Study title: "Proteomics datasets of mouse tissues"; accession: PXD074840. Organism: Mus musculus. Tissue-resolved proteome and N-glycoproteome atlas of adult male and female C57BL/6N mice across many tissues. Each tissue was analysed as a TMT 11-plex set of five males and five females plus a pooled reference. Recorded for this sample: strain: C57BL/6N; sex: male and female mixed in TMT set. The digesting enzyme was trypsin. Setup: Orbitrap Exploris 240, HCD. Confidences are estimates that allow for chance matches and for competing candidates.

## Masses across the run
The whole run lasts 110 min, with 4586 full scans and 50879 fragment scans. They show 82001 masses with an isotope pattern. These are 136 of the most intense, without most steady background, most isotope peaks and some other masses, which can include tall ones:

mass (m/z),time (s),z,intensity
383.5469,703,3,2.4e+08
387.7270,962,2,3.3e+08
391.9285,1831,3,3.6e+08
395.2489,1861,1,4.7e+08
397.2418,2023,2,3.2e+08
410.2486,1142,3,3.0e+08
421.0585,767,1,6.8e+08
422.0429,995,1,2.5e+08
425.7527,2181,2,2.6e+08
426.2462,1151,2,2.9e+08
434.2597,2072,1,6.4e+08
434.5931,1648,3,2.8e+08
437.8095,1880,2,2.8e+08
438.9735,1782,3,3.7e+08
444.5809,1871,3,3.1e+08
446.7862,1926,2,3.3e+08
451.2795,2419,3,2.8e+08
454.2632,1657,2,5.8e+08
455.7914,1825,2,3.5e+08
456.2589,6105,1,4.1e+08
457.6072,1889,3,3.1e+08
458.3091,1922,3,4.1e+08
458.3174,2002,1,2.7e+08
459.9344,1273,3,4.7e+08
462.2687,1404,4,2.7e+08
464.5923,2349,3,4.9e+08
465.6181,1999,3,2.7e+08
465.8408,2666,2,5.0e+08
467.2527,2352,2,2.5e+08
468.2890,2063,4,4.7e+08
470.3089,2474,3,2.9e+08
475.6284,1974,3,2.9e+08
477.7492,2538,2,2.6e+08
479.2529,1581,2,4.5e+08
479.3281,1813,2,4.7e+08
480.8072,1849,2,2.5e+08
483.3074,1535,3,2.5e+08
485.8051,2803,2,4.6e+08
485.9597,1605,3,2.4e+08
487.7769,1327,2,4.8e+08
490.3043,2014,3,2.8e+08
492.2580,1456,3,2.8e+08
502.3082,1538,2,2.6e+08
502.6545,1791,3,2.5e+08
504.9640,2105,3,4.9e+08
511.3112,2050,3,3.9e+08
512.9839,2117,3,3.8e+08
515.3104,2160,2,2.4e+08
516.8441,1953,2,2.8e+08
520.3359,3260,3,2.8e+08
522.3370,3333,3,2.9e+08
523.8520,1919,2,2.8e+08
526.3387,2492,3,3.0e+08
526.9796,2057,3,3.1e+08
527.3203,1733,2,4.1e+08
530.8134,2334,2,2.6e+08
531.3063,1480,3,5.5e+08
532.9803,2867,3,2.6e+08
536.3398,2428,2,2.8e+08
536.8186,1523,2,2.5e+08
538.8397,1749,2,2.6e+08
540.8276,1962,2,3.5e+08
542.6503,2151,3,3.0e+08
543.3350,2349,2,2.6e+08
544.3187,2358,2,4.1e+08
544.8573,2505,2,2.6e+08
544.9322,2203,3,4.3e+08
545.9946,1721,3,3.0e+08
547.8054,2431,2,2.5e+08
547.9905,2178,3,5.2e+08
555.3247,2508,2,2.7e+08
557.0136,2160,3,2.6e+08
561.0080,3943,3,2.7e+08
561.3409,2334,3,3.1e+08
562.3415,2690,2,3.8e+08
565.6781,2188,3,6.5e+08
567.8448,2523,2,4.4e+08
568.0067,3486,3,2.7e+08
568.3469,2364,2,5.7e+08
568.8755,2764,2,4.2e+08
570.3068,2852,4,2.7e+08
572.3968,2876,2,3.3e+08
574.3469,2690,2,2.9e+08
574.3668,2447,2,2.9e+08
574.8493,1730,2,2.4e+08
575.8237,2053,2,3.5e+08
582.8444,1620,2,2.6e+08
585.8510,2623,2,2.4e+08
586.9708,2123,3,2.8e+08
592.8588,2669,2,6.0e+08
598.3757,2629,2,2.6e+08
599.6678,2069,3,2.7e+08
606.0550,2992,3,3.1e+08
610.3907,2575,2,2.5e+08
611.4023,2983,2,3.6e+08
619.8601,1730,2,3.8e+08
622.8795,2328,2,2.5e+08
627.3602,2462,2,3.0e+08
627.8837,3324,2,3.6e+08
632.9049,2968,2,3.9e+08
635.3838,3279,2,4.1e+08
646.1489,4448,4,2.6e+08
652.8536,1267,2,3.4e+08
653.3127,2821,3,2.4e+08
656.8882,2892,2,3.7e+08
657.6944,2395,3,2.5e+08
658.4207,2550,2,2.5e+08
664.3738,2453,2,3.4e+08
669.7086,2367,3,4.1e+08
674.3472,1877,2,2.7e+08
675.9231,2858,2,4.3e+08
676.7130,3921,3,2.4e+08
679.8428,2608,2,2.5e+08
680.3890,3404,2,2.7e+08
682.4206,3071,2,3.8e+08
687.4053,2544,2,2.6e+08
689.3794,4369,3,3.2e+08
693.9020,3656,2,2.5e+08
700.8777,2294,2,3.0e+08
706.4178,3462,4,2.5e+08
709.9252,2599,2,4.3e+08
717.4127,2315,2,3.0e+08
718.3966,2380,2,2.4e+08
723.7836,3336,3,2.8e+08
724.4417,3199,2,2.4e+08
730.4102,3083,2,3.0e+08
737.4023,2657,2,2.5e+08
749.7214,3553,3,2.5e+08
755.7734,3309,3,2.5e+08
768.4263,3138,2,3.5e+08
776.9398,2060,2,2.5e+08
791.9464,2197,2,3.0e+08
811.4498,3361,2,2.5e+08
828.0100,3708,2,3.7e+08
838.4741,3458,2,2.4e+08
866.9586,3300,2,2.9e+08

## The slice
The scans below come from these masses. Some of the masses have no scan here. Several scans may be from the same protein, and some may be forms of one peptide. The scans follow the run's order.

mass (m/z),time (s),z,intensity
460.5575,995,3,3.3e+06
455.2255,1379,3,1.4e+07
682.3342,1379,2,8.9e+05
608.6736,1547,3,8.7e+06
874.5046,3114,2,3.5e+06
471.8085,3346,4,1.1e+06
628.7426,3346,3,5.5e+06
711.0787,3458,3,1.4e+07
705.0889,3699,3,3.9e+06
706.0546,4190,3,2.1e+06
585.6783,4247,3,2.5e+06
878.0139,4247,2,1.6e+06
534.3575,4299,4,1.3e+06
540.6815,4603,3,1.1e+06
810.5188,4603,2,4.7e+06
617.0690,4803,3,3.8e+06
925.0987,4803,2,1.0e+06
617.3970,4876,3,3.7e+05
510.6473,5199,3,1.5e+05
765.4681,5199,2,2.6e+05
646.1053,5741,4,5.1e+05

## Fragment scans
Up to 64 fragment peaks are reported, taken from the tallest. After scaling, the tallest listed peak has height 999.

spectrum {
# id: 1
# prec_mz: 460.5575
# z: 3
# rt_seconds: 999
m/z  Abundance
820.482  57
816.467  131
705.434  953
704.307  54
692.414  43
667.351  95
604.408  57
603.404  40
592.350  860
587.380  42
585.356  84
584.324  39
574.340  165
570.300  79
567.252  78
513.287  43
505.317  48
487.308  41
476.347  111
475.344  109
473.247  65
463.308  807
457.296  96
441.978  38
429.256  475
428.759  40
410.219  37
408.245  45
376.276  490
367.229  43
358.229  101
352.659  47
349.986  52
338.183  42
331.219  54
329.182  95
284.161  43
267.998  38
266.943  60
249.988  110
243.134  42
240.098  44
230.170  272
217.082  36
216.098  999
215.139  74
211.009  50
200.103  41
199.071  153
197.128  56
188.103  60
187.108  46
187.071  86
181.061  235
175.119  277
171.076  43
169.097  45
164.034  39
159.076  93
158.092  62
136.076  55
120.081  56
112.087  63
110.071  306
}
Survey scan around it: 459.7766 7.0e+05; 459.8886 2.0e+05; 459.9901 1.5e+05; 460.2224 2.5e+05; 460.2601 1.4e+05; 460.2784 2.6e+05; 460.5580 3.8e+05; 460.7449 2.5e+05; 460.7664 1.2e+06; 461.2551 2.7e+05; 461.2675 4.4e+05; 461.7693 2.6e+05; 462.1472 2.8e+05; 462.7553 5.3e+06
What each peak is: 110.071 (H immonium); 112.087 (R-17 immonium); 136.076 (Y immonium); 158.092 (y1-17); 175.119 (y1); 230.170 (intact tag); 331.219 (a1); 352.659 (y5(2+)); 513.287 (b3-64); 567.252 (y4); 704.307 (y5)
Match: [TMT6plex]-EM[Oxidation]AVHNYDR
Probability: 90%
Source protein: Microsomal triglyceride transfer protein large subunit (Mttp, O08601)

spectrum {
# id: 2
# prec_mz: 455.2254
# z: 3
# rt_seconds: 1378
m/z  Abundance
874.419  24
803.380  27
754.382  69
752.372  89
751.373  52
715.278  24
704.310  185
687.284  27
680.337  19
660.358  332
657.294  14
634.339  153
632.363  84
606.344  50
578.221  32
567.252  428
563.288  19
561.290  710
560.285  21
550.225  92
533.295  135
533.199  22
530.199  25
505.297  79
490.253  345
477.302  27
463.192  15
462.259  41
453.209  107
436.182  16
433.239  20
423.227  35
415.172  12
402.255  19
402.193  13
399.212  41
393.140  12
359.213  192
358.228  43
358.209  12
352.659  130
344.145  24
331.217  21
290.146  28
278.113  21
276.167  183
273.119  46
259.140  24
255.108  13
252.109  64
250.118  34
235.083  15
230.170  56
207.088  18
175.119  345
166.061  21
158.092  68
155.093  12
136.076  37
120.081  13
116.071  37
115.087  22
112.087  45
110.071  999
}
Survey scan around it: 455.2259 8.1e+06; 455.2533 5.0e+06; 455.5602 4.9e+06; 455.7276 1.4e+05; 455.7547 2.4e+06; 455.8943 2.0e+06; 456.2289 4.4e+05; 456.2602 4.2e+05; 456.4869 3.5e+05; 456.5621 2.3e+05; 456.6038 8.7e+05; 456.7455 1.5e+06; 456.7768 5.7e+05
Compared with scan 1, this peptide measures about 16.00 Da lighter. Shared peaks include scan 1's y1, y4, y5 and y5(2+).
What each peak is: 110.071 (H immonium); 112.087 (R-17 immonium); 136.076 (Y immonium); 158.092 (y1-17); 175.119 (y1); 230.170 (intact tag); 250.118 (internal NY-28); 252.109 (internal HN); 273.119 (y2-17); 278.113 (internal NY); 290.146 (y2); 331.217 (a1); 344.145 (y5-17(2+)); 352.659 (y5(2+)); 359.213 (b1); 393.140 (internal NYD); 399.212 (b5(2+)); 402.193 (y6(2+)); 415.172 (internal HNY); 436.182 (y3-17); 453.209 (y3); 462.259 (a2); 490.253 (b2); 530.199 (internal HNYD); 533.295 (a3); 550.225 (y4-17); 561.290 (b3); 567.252 (y4); 632.363 (a4); 660.358 (b4); 687.284 (y5-17); 704.310 (y5); 803.380 (y6); 874.419 (y7)
Match: [TMT6plex]-EMAVHNYDR
Probability: 99%
Source protein: Microsomal triglyceride transfer protein large subunit (Mttp, O08601)

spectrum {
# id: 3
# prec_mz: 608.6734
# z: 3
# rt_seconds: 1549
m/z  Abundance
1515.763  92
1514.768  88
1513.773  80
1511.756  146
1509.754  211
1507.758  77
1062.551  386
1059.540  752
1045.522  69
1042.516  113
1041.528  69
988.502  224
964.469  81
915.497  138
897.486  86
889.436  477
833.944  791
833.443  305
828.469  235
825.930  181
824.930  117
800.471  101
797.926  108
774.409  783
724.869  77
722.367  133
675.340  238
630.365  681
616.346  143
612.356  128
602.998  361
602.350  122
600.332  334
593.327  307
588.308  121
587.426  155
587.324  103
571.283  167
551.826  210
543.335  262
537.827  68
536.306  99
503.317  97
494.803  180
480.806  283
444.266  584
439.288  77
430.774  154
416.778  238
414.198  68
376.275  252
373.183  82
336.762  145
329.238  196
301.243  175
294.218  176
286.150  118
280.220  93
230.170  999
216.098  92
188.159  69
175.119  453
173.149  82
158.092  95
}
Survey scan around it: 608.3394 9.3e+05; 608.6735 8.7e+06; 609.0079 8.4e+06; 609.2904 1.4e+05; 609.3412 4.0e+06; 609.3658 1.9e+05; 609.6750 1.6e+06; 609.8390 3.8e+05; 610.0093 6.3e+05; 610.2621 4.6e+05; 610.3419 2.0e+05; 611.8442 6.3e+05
What each peak is: 230.170 (intact tag); 294.218 (b1(2+)); 376.275 (y1); 430.774 (b3(2+)); 494.803 (b4(2+)); 536.306 (y2); 551.826 (b5(2+)); 587.426 (b1); 593.327 (y3); 602.998 (p-17(3+)); 616.346 (b6(2+)); 722.367 (y4); 724.869 (b8(2+)); 964.469 (y6)
Match: [TMT6plex]-K[TMT6plex]LC[Carbamidomethyl]QNEGC[Carbamidomethyl]K[TMT6plex]
Probability: 99%
Source protein: Microsomal triglyceride transfer protein large subunit (Mttp, O08601)

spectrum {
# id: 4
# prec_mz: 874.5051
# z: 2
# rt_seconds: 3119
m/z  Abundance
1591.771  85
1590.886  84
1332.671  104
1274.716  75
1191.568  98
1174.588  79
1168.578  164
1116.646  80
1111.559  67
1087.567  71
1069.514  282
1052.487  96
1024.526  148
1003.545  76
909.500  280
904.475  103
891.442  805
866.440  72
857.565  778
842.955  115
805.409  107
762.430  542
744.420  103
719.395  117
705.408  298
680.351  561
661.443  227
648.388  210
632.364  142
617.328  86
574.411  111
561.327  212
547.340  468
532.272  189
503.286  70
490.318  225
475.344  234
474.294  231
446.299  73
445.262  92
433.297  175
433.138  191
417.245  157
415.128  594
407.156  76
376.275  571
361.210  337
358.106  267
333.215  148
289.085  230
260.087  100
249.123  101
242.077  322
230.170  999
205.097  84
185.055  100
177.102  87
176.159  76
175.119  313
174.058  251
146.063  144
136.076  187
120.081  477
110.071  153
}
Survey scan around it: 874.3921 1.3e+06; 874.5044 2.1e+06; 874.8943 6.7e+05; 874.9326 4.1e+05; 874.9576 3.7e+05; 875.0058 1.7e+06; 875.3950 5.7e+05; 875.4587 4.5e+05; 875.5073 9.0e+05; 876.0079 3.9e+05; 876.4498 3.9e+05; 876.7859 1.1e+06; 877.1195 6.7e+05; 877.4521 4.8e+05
What each peak is: 230.170 (intact tag); 242.077 (internal SGD-18); 260.087 (internal SGD); 333.215 (a1); 361.210 (b1); 376.275 (y1); 446.299 (a2); 474.294 (b2); 475.344 (y2); 561.327 (b3); 574.411 (y3); 632.364 (b4); 661.443 (y4); 719.395 (b5); 857.565 (y6); 891.442 (b7); 1087.567 (b9); 1116.646 (y9); 1174.588 (b10); 1274.716 (y11)
Match: [TMT6plex]-MLSASGDPVSVVK[TMT6plex]
Probability: 99%
Source protein: Microsomal triglyceride transfer protein large subunit (Mttp, O08601)

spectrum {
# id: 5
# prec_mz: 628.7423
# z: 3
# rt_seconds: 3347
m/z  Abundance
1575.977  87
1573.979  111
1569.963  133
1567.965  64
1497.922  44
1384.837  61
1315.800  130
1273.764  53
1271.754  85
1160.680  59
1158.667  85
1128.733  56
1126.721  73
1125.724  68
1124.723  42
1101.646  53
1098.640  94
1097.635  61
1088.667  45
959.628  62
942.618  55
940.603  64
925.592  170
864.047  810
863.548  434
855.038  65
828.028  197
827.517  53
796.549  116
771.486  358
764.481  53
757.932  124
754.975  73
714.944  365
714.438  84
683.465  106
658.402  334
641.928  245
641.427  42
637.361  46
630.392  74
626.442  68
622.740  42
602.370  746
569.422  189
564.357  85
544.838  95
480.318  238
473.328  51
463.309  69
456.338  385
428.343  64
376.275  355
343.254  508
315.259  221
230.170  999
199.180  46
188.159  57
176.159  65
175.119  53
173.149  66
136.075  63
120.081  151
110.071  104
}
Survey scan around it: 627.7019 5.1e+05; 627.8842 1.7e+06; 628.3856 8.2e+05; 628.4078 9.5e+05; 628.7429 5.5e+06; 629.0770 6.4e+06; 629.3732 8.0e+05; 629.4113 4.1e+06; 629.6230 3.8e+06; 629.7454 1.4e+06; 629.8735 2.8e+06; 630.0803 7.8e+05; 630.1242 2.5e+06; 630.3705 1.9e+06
What each peak is: 230.170 (intact tag); 315.259 (a1); 343.254 (b1); 376.275 (y1); 428.343 (a2); 456.338 (b2); 480.318 (y4(2+)); 544.838 (y5(2+)); 569.422 (b3); 602.370 (y3); 622.740 (p-18(3+)); 626.442 (b4); 641.928 (b8(2+)); 658.402 (y8(2+)); 683.465 (b5); 714.944 (y9(2+)); 754.975 (b10(2+)); 771.486 (y10(2+)); 796.549 (b6); 925.592 (b7); 959.628 (y4); 1088.667 (y5); 1315.800 (y8)
Match: [TMT6plex]-LILGGLEK[TMT6plex]PEK[TMT6plex]
Probability: 99%
Source protein: Microsomal triglyceride transfer protein large subunit (Mttp, O08601)

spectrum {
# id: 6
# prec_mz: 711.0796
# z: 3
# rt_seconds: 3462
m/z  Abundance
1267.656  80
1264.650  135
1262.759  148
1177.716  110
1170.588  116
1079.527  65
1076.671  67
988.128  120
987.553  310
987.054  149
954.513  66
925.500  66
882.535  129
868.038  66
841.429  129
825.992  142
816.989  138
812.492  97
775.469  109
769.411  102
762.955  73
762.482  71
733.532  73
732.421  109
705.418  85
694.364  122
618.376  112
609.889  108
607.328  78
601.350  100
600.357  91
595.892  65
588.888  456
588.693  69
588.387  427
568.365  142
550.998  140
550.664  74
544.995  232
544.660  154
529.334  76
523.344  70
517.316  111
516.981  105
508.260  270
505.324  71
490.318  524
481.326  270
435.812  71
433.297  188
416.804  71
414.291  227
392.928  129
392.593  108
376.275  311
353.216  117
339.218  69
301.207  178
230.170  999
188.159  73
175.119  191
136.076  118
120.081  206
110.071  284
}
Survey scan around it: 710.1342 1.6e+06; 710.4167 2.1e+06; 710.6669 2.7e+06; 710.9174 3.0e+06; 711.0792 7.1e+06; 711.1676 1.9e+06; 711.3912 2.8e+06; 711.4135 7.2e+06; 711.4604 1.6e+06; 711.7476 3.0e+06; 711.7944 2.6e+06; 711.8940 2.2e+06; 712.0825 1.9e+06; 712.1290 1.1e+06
What each peak is: 120.081 (F immonium); 136.076 (Y immonium); 230.170 (intact tag); 376.275 (y1); 416.804 (y3(2+)); 481.326 (y4(2+)); 508.260 (b2); 607.328 (b3); 694.364 (b4); 733.532 (y2); 762.955 (y9(2+)); 812.492 (y10(2+)); 841.429 (b5); 954.513 (b6); 1076.671 (y5); 1170.588 (b8); 1177.716 (y6)
Match: [TMT6plex]-YDVSFITDEVK[TMT6plex]K[TMT6plex]
Probability: 99%
Source protein: Microsomal triglyceride transfer protein large subunit (Mttp, O08601)

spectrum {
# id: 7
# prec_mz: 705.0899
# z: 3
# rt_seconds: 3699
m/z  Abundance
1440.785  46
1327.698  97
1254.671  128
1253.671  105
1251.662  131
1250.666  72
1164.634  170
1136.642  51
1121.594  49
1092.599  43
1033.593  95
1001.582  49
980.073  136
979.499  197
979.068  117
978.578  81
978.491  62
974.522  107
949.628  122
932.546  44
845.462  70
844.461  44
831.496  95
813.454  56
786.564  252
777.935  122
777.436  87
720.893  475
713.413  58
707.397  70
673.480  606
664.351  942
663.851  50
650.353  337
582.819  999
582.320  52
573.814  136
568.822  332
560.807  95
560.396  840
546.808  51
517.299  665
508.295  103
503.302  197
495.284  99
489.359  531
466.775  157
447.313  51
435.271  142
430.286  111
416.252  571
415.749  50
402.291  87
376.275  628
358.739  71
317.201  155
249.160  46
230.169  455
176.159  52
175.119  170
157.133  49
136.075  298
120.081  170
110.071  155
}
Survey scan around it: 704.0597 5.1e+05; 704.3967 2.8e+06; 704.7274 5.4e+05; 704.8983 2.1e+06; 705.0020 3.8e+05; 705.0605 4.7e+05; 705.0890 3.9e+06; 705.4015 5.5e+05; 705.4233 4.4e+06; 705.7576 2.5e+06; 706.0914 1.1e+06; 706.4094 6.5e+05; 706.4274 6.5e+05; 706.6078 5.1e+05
What each peak is: 136.075 (Y immonium); 230.169 (intact tag); 358.739 (b2(2+)); 376.275 (y1); 416.252 (b3(2+)); 466.775 (b4(2+)); 489.359 (y2); 508.295 (b5-18(2+)); 517.299 (b5(2+)); 560.396 (y3); 573.814 (b6-18(2+)); 582.819 (b6(2+)); 664.351 (b7(2+)); 673.480 (y4); 720.893 (b8(2+)); 777.436 (b9(2+)); 777.935 (b9(2+) M+1); 786.564 (y5); 831.496 (b3); 932.546 (b4); 949.628 (y6); 1033.593 (b5); 1136.642 (a6); 1164.634 (b6); 1327.698 (b7); 1440.785 (b8)
Match: [TMT6plex]-K[TMT6plex]EDTTMYLLALK[TMT6plex]
Probability: 99%
Source protein: Microsomal triglyceride transfer protein large subunit (Mttp, O08601)

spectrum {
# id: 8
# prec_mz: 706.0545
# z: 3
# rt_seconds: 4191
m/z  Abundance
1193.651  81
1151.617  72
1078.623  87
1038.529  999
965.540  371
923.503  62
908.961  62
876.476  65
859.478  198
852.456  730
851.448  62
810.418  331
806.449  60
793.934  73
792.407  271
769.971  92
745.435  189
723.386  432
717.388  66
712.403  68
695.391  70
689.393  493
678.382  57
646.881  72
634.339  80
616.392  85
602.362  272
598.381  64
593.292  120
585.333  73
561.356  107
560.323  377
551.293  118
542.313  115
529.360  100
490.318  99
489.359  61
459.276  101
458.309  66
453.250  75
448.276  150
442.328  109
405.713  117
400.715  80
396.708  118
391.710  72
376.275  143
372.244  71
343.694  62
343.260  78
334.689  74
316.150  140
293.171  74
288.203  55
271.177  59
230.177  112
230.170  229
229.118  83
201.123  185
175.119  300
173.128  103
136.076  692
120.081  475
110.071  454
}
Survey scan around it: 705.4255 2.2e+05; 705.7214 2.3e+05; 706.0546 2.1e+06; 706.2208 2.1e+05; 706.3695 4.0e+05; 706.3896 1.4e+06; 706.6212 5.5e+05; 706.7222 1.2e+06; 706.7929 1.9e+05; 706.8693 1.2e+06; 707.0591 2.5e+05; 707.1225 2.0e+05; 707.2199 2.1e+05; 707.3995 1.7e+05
What each peak is: 136.076 (Y immonium); 173.128 (internal SL-28); 175.119 (y1); 201.123 (internal SL); 229.118 (internal LD); 230.170 (intact tag); 271.177 (y2-17); 288.203 (y2); 293.171 (y6-17(2+)); 316.150 (internal SLD); 372.244 (b2); 458.309 (y4); 459.276 (b3); 542.313 (b4-18); 560.323 (b4); 585.333 (y6-17); 602.362 (y6); 689.393 (y7); 695.391 (a5); 723.386 (b5); 792.407 (b6-18); 810.418 (b6); 852.456 (y8); 923.503 (b7); 965.540 (y9); 1038.529 (b8); 1078.623 (y10); 1151.617 (b9); 1193.651 (y11)
Match: [TMT6plex]-AASTYSLDILYSGSGILR
Probability: 99%
Source protein: Microsomal triglyceride transfer protein large subunit (Mttp, O08601)

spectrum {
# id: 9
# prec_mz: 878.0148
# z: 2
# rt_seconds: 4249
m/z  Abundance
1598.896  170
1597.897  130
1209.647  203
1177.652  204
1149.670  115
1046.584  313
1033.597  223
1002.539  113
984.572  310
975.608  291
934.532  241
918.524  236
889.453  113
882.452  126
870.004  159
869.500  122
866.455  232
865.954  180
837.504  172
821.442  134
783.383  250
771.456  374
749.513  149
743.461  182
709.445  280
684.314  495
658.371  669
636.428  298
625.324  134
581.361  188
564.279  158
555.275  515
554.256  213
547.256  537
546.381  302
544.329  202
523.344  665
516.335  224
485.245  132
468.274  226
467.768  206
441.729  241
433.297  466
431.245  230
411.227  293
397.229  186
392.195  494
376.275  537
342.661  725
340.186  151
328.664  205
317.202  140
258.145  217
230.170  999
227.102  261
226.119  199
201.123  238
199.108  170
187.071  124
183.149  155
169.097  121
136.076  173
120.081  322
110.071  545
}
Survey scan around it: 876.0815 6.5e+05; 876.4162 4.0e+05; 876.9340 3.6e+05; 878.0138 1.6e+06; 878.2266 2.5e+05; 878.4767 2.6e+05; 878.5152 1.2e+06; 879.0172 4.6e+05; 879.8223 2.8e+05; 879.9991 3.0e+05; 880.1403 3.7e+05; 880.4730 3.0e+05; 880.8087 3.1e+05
What each peak is: 120.081 (F immonium); 136.076 (Y immonium); 230.170 (intact tag); 317.202 (b1); 376.275 (y1); 431.245 (b2); 433.297 (y2); 516.335 (a3); 544.329 (b3); 546.381 (y3); 658.371 (b4); 709.445 (y4); 743.461 (a5); 771.456 (b5); 837.504 (y5); 869.500 (p-17(2+)); 870.004 (p-17(2+) M+1); 918.524 (b6); 984.572 (y6); 1046.584 (b7); 1209.647 (b8)
Match: [TMT6plex]-SNLNIFQYIGK[TMT6plex]
Probability: 99%
Source protein: Microsomal triglyceride transfer protein large subunit (Mttp, O08601)

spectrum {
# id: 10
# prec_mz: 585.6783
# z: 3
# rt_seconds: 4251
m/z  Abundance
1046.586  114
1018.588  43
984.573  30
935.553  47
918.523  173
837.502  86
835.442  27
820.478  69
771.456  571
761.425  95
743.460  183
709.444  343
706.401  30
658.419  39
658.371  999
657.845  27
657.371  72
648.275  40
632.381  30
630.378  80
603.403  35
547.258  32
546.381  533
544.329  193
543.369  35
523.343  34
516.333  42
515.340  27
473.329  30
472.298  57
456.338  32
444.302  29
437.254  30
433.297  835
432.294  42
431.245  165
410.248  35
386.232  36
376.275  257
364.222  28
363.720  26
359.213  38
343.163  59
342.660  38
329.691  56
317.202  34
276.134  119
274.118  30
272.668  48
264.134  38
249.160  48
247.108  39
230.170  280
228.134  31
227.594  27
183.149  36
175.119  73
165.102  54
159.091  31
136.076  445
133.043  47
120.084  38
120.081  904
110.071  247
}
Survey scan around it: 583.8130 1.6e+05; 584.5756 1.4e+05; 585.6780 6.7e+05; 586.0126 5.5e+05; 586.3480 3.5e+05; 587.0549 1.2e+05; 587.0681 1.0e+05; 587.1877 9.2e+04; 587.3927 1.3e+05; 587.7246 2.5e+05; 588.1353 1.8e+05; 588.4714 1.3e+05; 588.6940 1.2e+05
Same neutral mass as scan 9, in a different charge state and at about the same time. Recurring here: that scan's b6, b7, y1, y2, y3, y4, y5 and y6.
What each peak is: 120.081 (F immonium); 136.076 (Y immonium); 228.134 (internal NL); 230.170 (intact tag); 276.134 (internal FQ); 317.202 (b1); 376.275 (y1); 431.245 (b2); 433.297 (y2); 516.333 (a3); 544.329 (b3); 546.381 (y3); 630.378 (a4); 658.371 (b4); 709.444 (y4); 743.460 (a5); 771.456 (b5); 820.478 (y5-17); 837.502 (y5); 918.523 (b6); 984.573 (y6); 1018.588 (a7); 1046.586 (b7)
Match: [TMT6plex]-SNLNIFQYIGK[TMT6plex]
Probability: 99%
Source protein: Microsomal triglyceride transfer protein large subunit (Mttp, O08601)

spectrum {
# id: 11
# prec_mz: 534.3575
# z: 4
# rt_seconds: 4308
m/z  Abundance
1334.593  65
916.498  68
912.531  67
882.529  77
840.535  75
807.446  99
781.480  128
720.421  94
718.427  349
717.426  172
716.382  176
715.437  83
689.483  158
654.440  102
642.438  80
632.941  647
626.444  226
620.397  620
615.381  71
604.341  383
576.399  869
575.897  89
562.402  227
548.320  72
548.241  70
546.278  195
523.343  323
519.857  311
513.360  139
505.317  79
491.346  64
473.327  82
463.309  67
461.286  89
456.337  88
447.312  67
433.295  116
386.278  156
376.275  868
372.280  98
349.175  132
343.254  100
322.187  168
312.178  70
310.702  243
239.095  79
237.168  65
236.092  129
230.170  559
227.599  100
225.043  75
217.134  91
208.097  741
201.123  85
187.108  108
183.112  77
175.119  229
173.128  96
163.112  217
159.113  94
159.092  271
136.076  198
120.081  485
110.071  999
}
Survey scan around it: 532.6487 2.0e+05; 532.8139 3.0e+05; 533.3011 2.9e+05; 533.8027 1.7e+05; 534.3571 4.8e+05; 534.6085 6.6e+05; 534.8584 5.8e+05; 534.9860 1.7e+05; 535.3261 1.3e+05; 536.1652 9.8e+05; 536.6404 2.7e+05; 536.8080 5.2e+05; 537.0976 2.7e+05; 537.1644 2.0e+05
What each peak is: 110.071 (H immonium); 120.081 (F immonium); 230.170 (intact tag); 310.702 (y3(2+)); 376.275 (y1); 386.278 (b3(2+)); 461.286 (internal LLHP); 491.346 (b5(2+)); 519.857 (b6(2+)); 523.343 (y2); 576.399 (b7(2+)); 620.397 (y3); 632.941 (b8(2+)); 689.483 (b9(2+))
Match: [TMT6plex]-AK[TMT6plex]LPLGLLLHPFK[TMT6plex]
Probability: 99%
Source protein: Protein transport protein Sec24A (Sec24a, Q3U2P1)

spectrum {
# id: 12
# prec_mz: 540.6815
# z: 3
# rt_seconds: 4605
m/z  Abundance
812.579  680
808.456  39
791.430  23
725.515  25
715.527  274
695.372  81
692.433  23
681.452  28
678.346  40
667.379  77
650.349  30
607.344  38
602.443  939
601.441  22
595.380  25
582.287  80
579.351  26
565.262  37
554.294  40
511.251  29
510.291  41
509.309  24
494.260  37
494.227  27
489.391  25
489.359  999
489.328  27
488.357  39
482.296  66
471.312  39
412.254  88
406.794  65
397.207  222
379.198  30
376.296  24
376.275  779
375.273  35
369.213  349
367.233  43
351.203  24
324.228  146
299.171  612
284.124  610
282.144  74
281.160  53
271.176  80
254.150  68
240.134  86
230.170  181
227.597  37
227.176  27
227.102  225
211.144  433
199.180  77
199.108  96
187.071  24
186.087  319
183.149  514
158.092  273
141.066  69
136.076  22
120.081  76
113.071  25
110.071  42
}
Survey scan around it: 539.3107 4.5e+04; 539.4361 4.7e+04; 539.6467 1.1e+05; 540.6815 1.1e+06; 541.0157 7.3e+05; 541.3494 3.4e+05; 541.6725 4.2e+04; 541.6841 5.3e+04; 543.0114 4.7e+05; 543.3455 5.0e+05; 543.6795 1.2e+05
What each peak is: 158.092 (a2); 183.149 (internal LP-28); 186.087 (b2); 187.071 (internal EG); 199.108 (internal PE-28); 199.180 (internal LL-28); 211.144 (internal LP); 227.102 (internal PE); 227.176 (internal LL); 230.170 (intact tag); 271.176 (a3); 281.160 (b3-18); 282.144 (b3-17); 284.124 (internal PEG); 299.171 (b3); 324.228 (internal LLP); 376.275 (y1); 397.207 (internal LPEG); 406.794 (y5(2+)); 412.254 (b4); 489.359 (y2); 494.260 (internal PEGIP); 509.309 (b5); 602.443 (y3); 607.344 (internal PEGIPL); 667.379 (a7); 678.346 (b7-17); 695.372 (b7); 715.527 (y4); 791.430 (b8-17); 808.456 (b8); 812.579 (y5)
Match: NALLPEGIPLLLK[TMT6plex]
Probability: 99%
Source protein: Microsomal triglyceride transfer protein large subunit (Mttp, O08601)

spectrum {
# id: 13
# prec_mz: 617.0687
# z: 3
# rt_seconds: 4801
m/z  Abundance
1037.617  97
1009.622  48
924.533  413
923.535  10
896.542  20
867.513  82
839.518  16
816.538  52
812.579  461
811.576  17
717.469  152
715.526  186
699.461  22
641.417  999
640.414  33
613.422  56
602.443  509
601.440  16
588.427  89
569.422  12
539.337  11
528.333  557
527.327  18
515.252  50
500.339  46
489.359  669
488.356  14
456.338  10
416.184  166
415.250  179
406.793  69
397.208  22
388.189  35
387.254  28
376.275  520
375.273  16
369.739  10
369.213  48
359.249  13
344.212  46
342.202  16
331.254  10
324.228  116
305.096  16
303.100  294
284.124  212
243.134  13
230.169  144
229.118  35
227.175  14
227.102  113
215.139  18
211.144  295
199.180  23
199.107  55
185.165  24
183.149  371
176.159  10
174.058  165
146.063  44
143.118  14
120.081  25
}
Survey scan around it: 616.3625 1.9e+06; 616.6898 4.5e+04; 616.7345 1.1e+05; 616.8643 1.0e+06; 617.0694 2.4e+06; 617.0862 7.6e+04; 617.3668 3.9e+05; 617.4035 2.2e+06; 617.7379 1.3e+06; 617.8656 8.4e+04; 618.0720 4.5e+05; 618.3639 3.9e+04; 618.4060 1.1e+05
Against scan 12, the neutral mass is about 229.16 Da heavier. The peaks in common include scan 12's y1, y2, y3, y4, y5 and y5(2+). Shifted by that mass: that scan's b2 to 415.250, b3 to 528.333, b4 to 641.417, b7 to 924.533, b8 to 1037.617.
What each peak is: 183.149 (internal LP-28); 199.107 (internal PE-28); 199.180 (internal LL-28); 211.144 (internal LP); 227.102 (internal PE); 227.175 (internal LL); 230.169 (intact tag); 284.124 (internal PEG); 324.228 (internal LLP); 344.212 (b1); 359.249 (y1-17); 376.275 (y1); 387.254 (a2); 397.208 (internal LPEG); 406.793 (y5(2+)); 415.250 (b2); 489.359 (y2); 500.339 (a3); 528.333 (b3); 602.443 (y3); 613.422 (a4); 641.417 (b4); 715.526 (y4); 812.579 (y5); 839.518 (a6); 867.513 (b6); 896.542 (a7); 924.533 (b7); 1009.622 (a8); 1037.617 (b8)
Match: [TMT6plex]-NALLPEGIPLLLK[TMT6plex]
Probability: 99%
Source protein: Microsomal triglyceride transfer protein large subunit (Mttp, O08601)

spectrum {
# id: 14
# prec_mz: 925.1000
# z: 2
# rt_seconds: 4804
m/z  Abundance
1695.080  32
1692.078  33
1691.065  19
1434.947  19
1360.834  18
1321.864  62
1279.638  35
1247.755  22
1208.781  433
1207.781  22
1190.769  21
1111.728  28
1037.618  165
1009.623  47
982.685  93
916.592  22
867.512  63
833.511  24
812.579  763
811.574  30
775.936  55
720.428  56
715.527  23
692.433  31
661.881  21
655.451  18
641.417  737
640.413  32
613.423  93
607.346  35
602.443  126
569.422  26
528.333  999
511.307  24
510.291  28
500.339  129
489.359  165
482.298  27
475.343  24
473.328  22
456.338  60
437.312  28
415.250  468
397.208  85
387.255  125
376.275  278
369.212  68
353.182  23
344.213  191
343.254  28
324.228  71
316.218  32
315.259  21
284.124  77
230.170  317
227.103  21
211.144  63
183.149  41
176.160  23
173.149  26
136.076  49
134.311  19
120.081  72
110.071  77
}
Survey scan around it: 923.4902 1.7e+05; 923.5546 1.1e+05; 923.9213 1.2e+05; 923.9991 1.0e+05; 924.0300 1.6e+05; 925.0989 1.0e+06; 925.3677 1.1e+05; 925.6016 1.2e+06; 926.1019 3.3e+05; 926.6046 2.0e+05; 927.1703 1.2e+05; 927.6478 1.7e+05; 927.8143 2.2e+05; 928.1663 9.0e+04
The same neutral mass as scan 13, at another charge and at about the same time. Recurring here: scan 13's b4, b6, b8, y1, y2, y3, y4 and y5.
What each peak is: 183.149 (internal LP-28); 211.144 (internal LP); 227.103 (internal PE); 230.170 (intact tag); 284.124 (internal PEG); 316.218 (a1); 324.228 (internal LLP); 344.213 (b1); 376.275 (y1); 387.255 (a2); 397.208 (internal LPEG); 415.250 (b2); 437.312 (internal IPLL); 489.359 (y2); 500.339 (a3); 511.307 (b3-17); 528.333 (b3); 602.443 (y3); 607.346 (internal PEGIPL); 613.423 (a4); 641.417 (b4); 715.527 (y4); 812.579 (y5); 867.512 (b6); 916.592 (p-17(2+)); 982.685 (y7); 1009.623 (a8); 1037.618 (b8); 1111.728 (y8); 1190.769 (y9-18); 1208.781 (y9); 1247.755 (b10); 1321.864 (y10); 1360.834 (b11); 1434.947 (y11)
Match: [TMT6plex]-NALLPEGIPLLLK[TMT6plex]
Probability: 99%
Source protein: Microsomal triglyceride transfer protein large subunit (Mttp, O08601)

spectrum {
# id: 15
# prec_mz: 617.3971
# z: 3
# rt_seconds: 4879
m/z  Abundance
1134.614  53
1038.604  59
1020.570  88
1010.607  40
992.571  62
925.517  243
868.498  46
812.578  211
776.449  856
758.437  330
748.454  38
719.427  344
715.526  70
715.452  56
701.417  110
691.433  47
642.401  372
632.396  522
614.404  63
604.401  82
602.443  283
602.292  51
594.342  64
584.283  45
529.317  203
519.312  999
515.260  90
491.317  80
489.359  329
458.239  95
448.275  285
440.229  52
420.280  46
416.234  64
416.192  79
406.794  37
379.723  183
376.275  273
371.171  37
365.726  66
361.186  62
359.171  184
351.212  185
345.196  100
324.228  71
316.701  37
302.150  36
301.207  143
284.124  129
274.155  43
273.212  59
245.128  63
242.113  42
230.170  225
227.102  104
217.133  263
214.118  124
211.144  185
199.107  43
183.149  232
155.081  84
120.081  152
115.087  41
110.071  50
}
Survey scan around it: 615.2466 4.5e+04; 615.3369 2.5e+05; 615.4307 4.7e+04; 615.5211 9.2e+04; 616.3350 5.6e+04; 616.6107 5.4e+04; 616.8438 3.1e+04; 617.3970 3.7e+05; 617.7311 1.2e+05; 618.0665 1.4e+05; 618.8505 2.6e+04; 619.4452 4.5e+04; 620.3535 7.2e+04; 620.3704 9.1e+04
Relative to scan 14, this peptide measures about 0.98 Da heavier. Recurring here: scan 14's y1, y2, y3, y4 and y5. Moved by the same mass: that scan's b1 to 345.196, b2 to 416.234, b3 to 529.317, b4 to 642.401, b6 to 868.498.
What each peak is: 230.170 (intact tag); 284.124 (internal PEG); 324.228 (internal LLP); 345.196 (b1); 376.275 (y1); 406.794 (y5(2+)); 416.234 (b2); 489.359 (y2); 529.317 (b3); 602.443 (y3); 614.404 (a4); 642.401 (b4); 715.526 (y4); 812.578 (y5); 868.498 (b6); 925.517 (b7); 1010.607 (a8); 1038.604 (b8)
Match: [TMT6plex]-N[Deamidated]ALLPEGIPLLLK[TMT6plex]
Probability: 99%
Source protein: Microsomal triglyceride transfer protein large subunit (Mttp, O08601)

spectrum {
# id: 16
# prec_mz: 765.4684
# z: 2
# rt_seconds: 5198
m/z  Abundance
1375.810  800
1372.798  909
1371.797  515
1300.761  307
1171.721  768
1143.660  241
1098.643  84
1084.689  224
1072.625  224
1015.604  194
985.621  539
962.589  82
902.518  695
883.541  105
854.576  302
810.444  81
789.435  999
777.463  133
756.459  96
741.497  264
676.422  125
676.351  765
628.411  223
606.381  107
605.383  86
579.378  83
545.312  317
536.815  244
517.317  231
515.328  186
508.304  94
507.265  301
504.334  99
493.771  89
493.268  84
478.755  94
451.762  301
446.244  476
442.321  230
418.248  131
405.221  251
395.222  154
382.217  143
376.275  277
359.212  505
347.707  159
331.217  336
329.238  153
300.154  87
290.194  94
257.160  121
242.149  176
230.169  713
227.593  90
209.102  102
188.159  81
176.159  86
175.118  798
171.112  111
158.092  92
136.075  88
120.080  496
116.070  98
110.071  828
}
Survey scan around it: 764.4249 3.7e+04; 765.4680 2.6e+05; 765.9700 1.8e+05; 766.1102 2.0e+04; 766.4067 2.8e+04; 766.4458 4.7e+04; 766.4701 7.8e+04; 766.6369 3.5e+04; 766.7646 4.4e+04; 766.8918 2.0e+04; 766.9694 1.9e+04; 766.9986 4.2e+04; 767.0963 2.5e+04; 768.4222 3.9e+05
What each peak is: 158.092 (y1-17); 171.112 (internal IG); 175.118 (y1); 230.169 (intact tag); 242.149 (internal IGA); 257.160 (y2-17); 331.217 (a1); 359.212 (b1); 418.248 (a2); 446.244 (b2); 515.328 (y5); 517.317 (a3); 545.312 (b3); 628.411 (y6); 676.351 (b4); 741.497 (y7); 756.459 (p-18(2+)); 789.435 (b5); 854.576 (y8); 902.518 (b6); 985.621 (y9); 1015.604 (b7); 1072.625 (b8); 1084.689 (y10); 1143.660 (b9); 1171.721 (y11)
Match: [TMT6plex]-ESVMIIIGALVR
Probability: 99%
Source protein: Microsomal triglyceride transfer protein large subunit (Mttp, O08601)
Likely co-fragmented peptide: [TMT6plex]-VIHDNFGIVEGLMTTVHAITATQK[TMT6plex], charge 4, m/z 764.18; its peaks: 376.275 (y1); 442.321 (b2); 504.334 (y2); 579.378 (b3); 605.383 (y3); 777.463 (y5); 1098.643 (y8)

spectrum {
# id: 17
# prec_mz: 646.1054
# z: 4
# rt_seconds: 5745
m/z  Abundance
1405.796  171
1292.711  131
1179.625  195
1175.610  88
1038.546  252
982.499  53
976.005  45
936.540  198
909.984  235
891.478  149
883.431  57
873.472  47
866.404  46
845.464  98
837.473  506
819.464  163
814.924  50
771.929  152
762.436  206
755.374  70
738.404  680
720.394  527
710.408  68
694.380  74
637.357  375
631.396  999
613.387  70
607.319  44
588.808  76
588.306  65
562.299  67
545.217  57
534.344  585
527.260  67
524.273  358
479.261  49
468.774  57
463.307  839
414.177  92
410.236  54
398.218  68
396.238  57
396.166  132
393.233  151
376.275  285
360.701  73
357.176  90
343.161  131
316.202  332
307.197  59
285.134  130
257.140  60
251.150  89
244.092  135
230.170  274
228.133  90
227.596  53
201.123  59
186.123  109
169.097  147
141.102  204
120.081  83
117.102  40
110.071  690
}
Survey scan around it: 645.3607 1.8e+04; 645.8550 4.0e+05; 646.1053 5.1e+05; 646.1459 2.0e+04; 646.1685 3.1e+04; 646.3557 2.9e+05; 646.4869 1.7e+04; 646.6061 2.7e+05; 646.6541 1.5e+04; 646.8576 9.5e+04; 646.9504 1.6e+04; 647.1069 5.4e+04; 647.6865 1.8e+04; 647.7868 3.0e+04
What each peak is: 110.071 (H immonium); 120.081 (F immonium); 141.102 (internal PA-28); 169.097 (internal PA); 201.123 (internal TV); 228.133 (internal VQ); 230.170 (intact tag); 244.092 (internal QD); 251.150 (internal LH); 257.140 (internal HF-28); 285.134 (internal HF); 307.197 (y4-18(2+)); 316.202 (y4(2+)); 343.161 (internal VQD); 357.176 (internal QDI); 376.275 (y1); 393.233 (b1); 396.166 (internal HFE-18); 398.218 (internal LHF); 414.177 (internal HFE); 463.307 (y2); 479.261 (internal DILH); 524.273 (b2); 527.260 (internal LHFE); 534.344 (y3); 545.217 (internal HFEM); 588.306 (y8(2+)); 588.808 (y8(2+) M+1); 613.387 (y4-18); 631.396 (y4); 637.357 (b3); 710.408 (a4); 720.394 (b4-18); 738.404 (b4); 762.436 (y5); 771.929 (b11(2+)); 819.464 (b5-18); 837.473 (b5); 845.464 (b12(2+)); 873.472 (y6-18); 891.478 (y6); 909.984 (b13(2+)); 936.540 (b6); 1038.546 (y7); 1175.610 (y8); 1179.625 (b8); 1292.711 (b9); 1405.796 (b10)
Match: [TMT6plex]-YMLTVVQDILHFEMPASK[TMT6plex] isolated at M+1
Probability: 99%
Source protein: Microsomal triglyceride transfer protein large subunit (Mttp, O08601)

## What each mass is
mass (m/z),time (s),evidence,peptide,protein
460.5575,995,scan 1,[TMT6plex]-EM[Oxidation]AVHNYDR,Mttp
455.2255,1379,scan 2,[TMT6plex]-EMAVHNYDR,Mttp
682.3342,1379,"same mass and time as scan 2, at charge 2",[TMT6plex]-EMAVHNYDR,Mttp
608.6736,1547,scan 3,[TMT6plex]-K[TMT6plex]LC[Carbamidomethyl]QNEGC[Carbamidomethyl]K[TMT6plex],Mttp
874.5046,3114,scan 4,[TMT6plex]-MLSASGDPVSVVK[TMT6plex],Mttp
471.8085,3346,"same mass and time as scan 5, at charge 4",[TMT6plex]-LILGGLEK[TMT6plex]PEK[TMT6plex],Mttp
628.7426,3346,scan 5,[TMT6plex]-LILGGLEK[TMT6plex]PEK[TMT6plex],Mttp
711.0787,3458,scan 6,[TMT6plex]-YDVSFITDEVK[TMT6plex]K[TMT6plex],Mttp
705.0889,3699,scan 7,[TMT6plex]-K[TMT6plex]EDTTMYLLALK[TMT6plex],Mttp
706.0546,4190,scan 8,[TMT6plex]-AASTYSLDILYSGSGILR,Mttp
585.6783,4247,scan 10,[TMT6plex]-SNLNIFQYIGK[TMT6plex],Mttp
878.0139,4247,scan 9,[TMT6plex]-SNLNIFQYIGK[TMT6plex],Mttp
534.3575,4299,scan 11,[TMT6plex]-AK[TMT6plex]LPLGLLLHPFK[TMT6plex],Sec24a
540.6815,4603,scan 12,NALLPEGIPLLLK[TMT6plex],Mttp
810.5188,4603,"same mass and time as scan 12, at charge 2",NALLPEGIPLLLK[TMT6plex],Mttp
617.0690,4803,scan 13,[TMT6plex]-NALLPEGIPLLLK[TMT6plex],Mttp
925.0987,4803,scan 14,[TMT6plex]-NALLPEGIPLLLK[TMT6plex],Mttp
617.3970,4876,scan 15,[TMT6plex]-N[Deamidated]ALLPEGIPLLLK[TMT6plex],Mttp
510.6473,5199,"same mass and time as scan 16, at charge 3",[TMT6plex]-ESVMIIIGALVR,Mttp
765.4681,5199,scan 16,[TMT6plex]-ESVMIIIGALVR,Mttp
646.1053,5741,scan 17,[TMT6plex]-YMLTVVQDILHFEMPASK[TMT6plex] isolated at M+1,Mttp

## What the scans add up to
- Scans 1, 2, 3, 4, 5, 6, 7, 8, 9, 10, 12, 13, 14, 15, 16 and 17: 11 peptides of Microsomal triglyceride transfer protein large subunit (Mttp, O08601). These scans cover residues 426-446, 456-491, 511-522, 573-590, 598-606, 626-643, 645-655 and 716-728 of its 894 residues.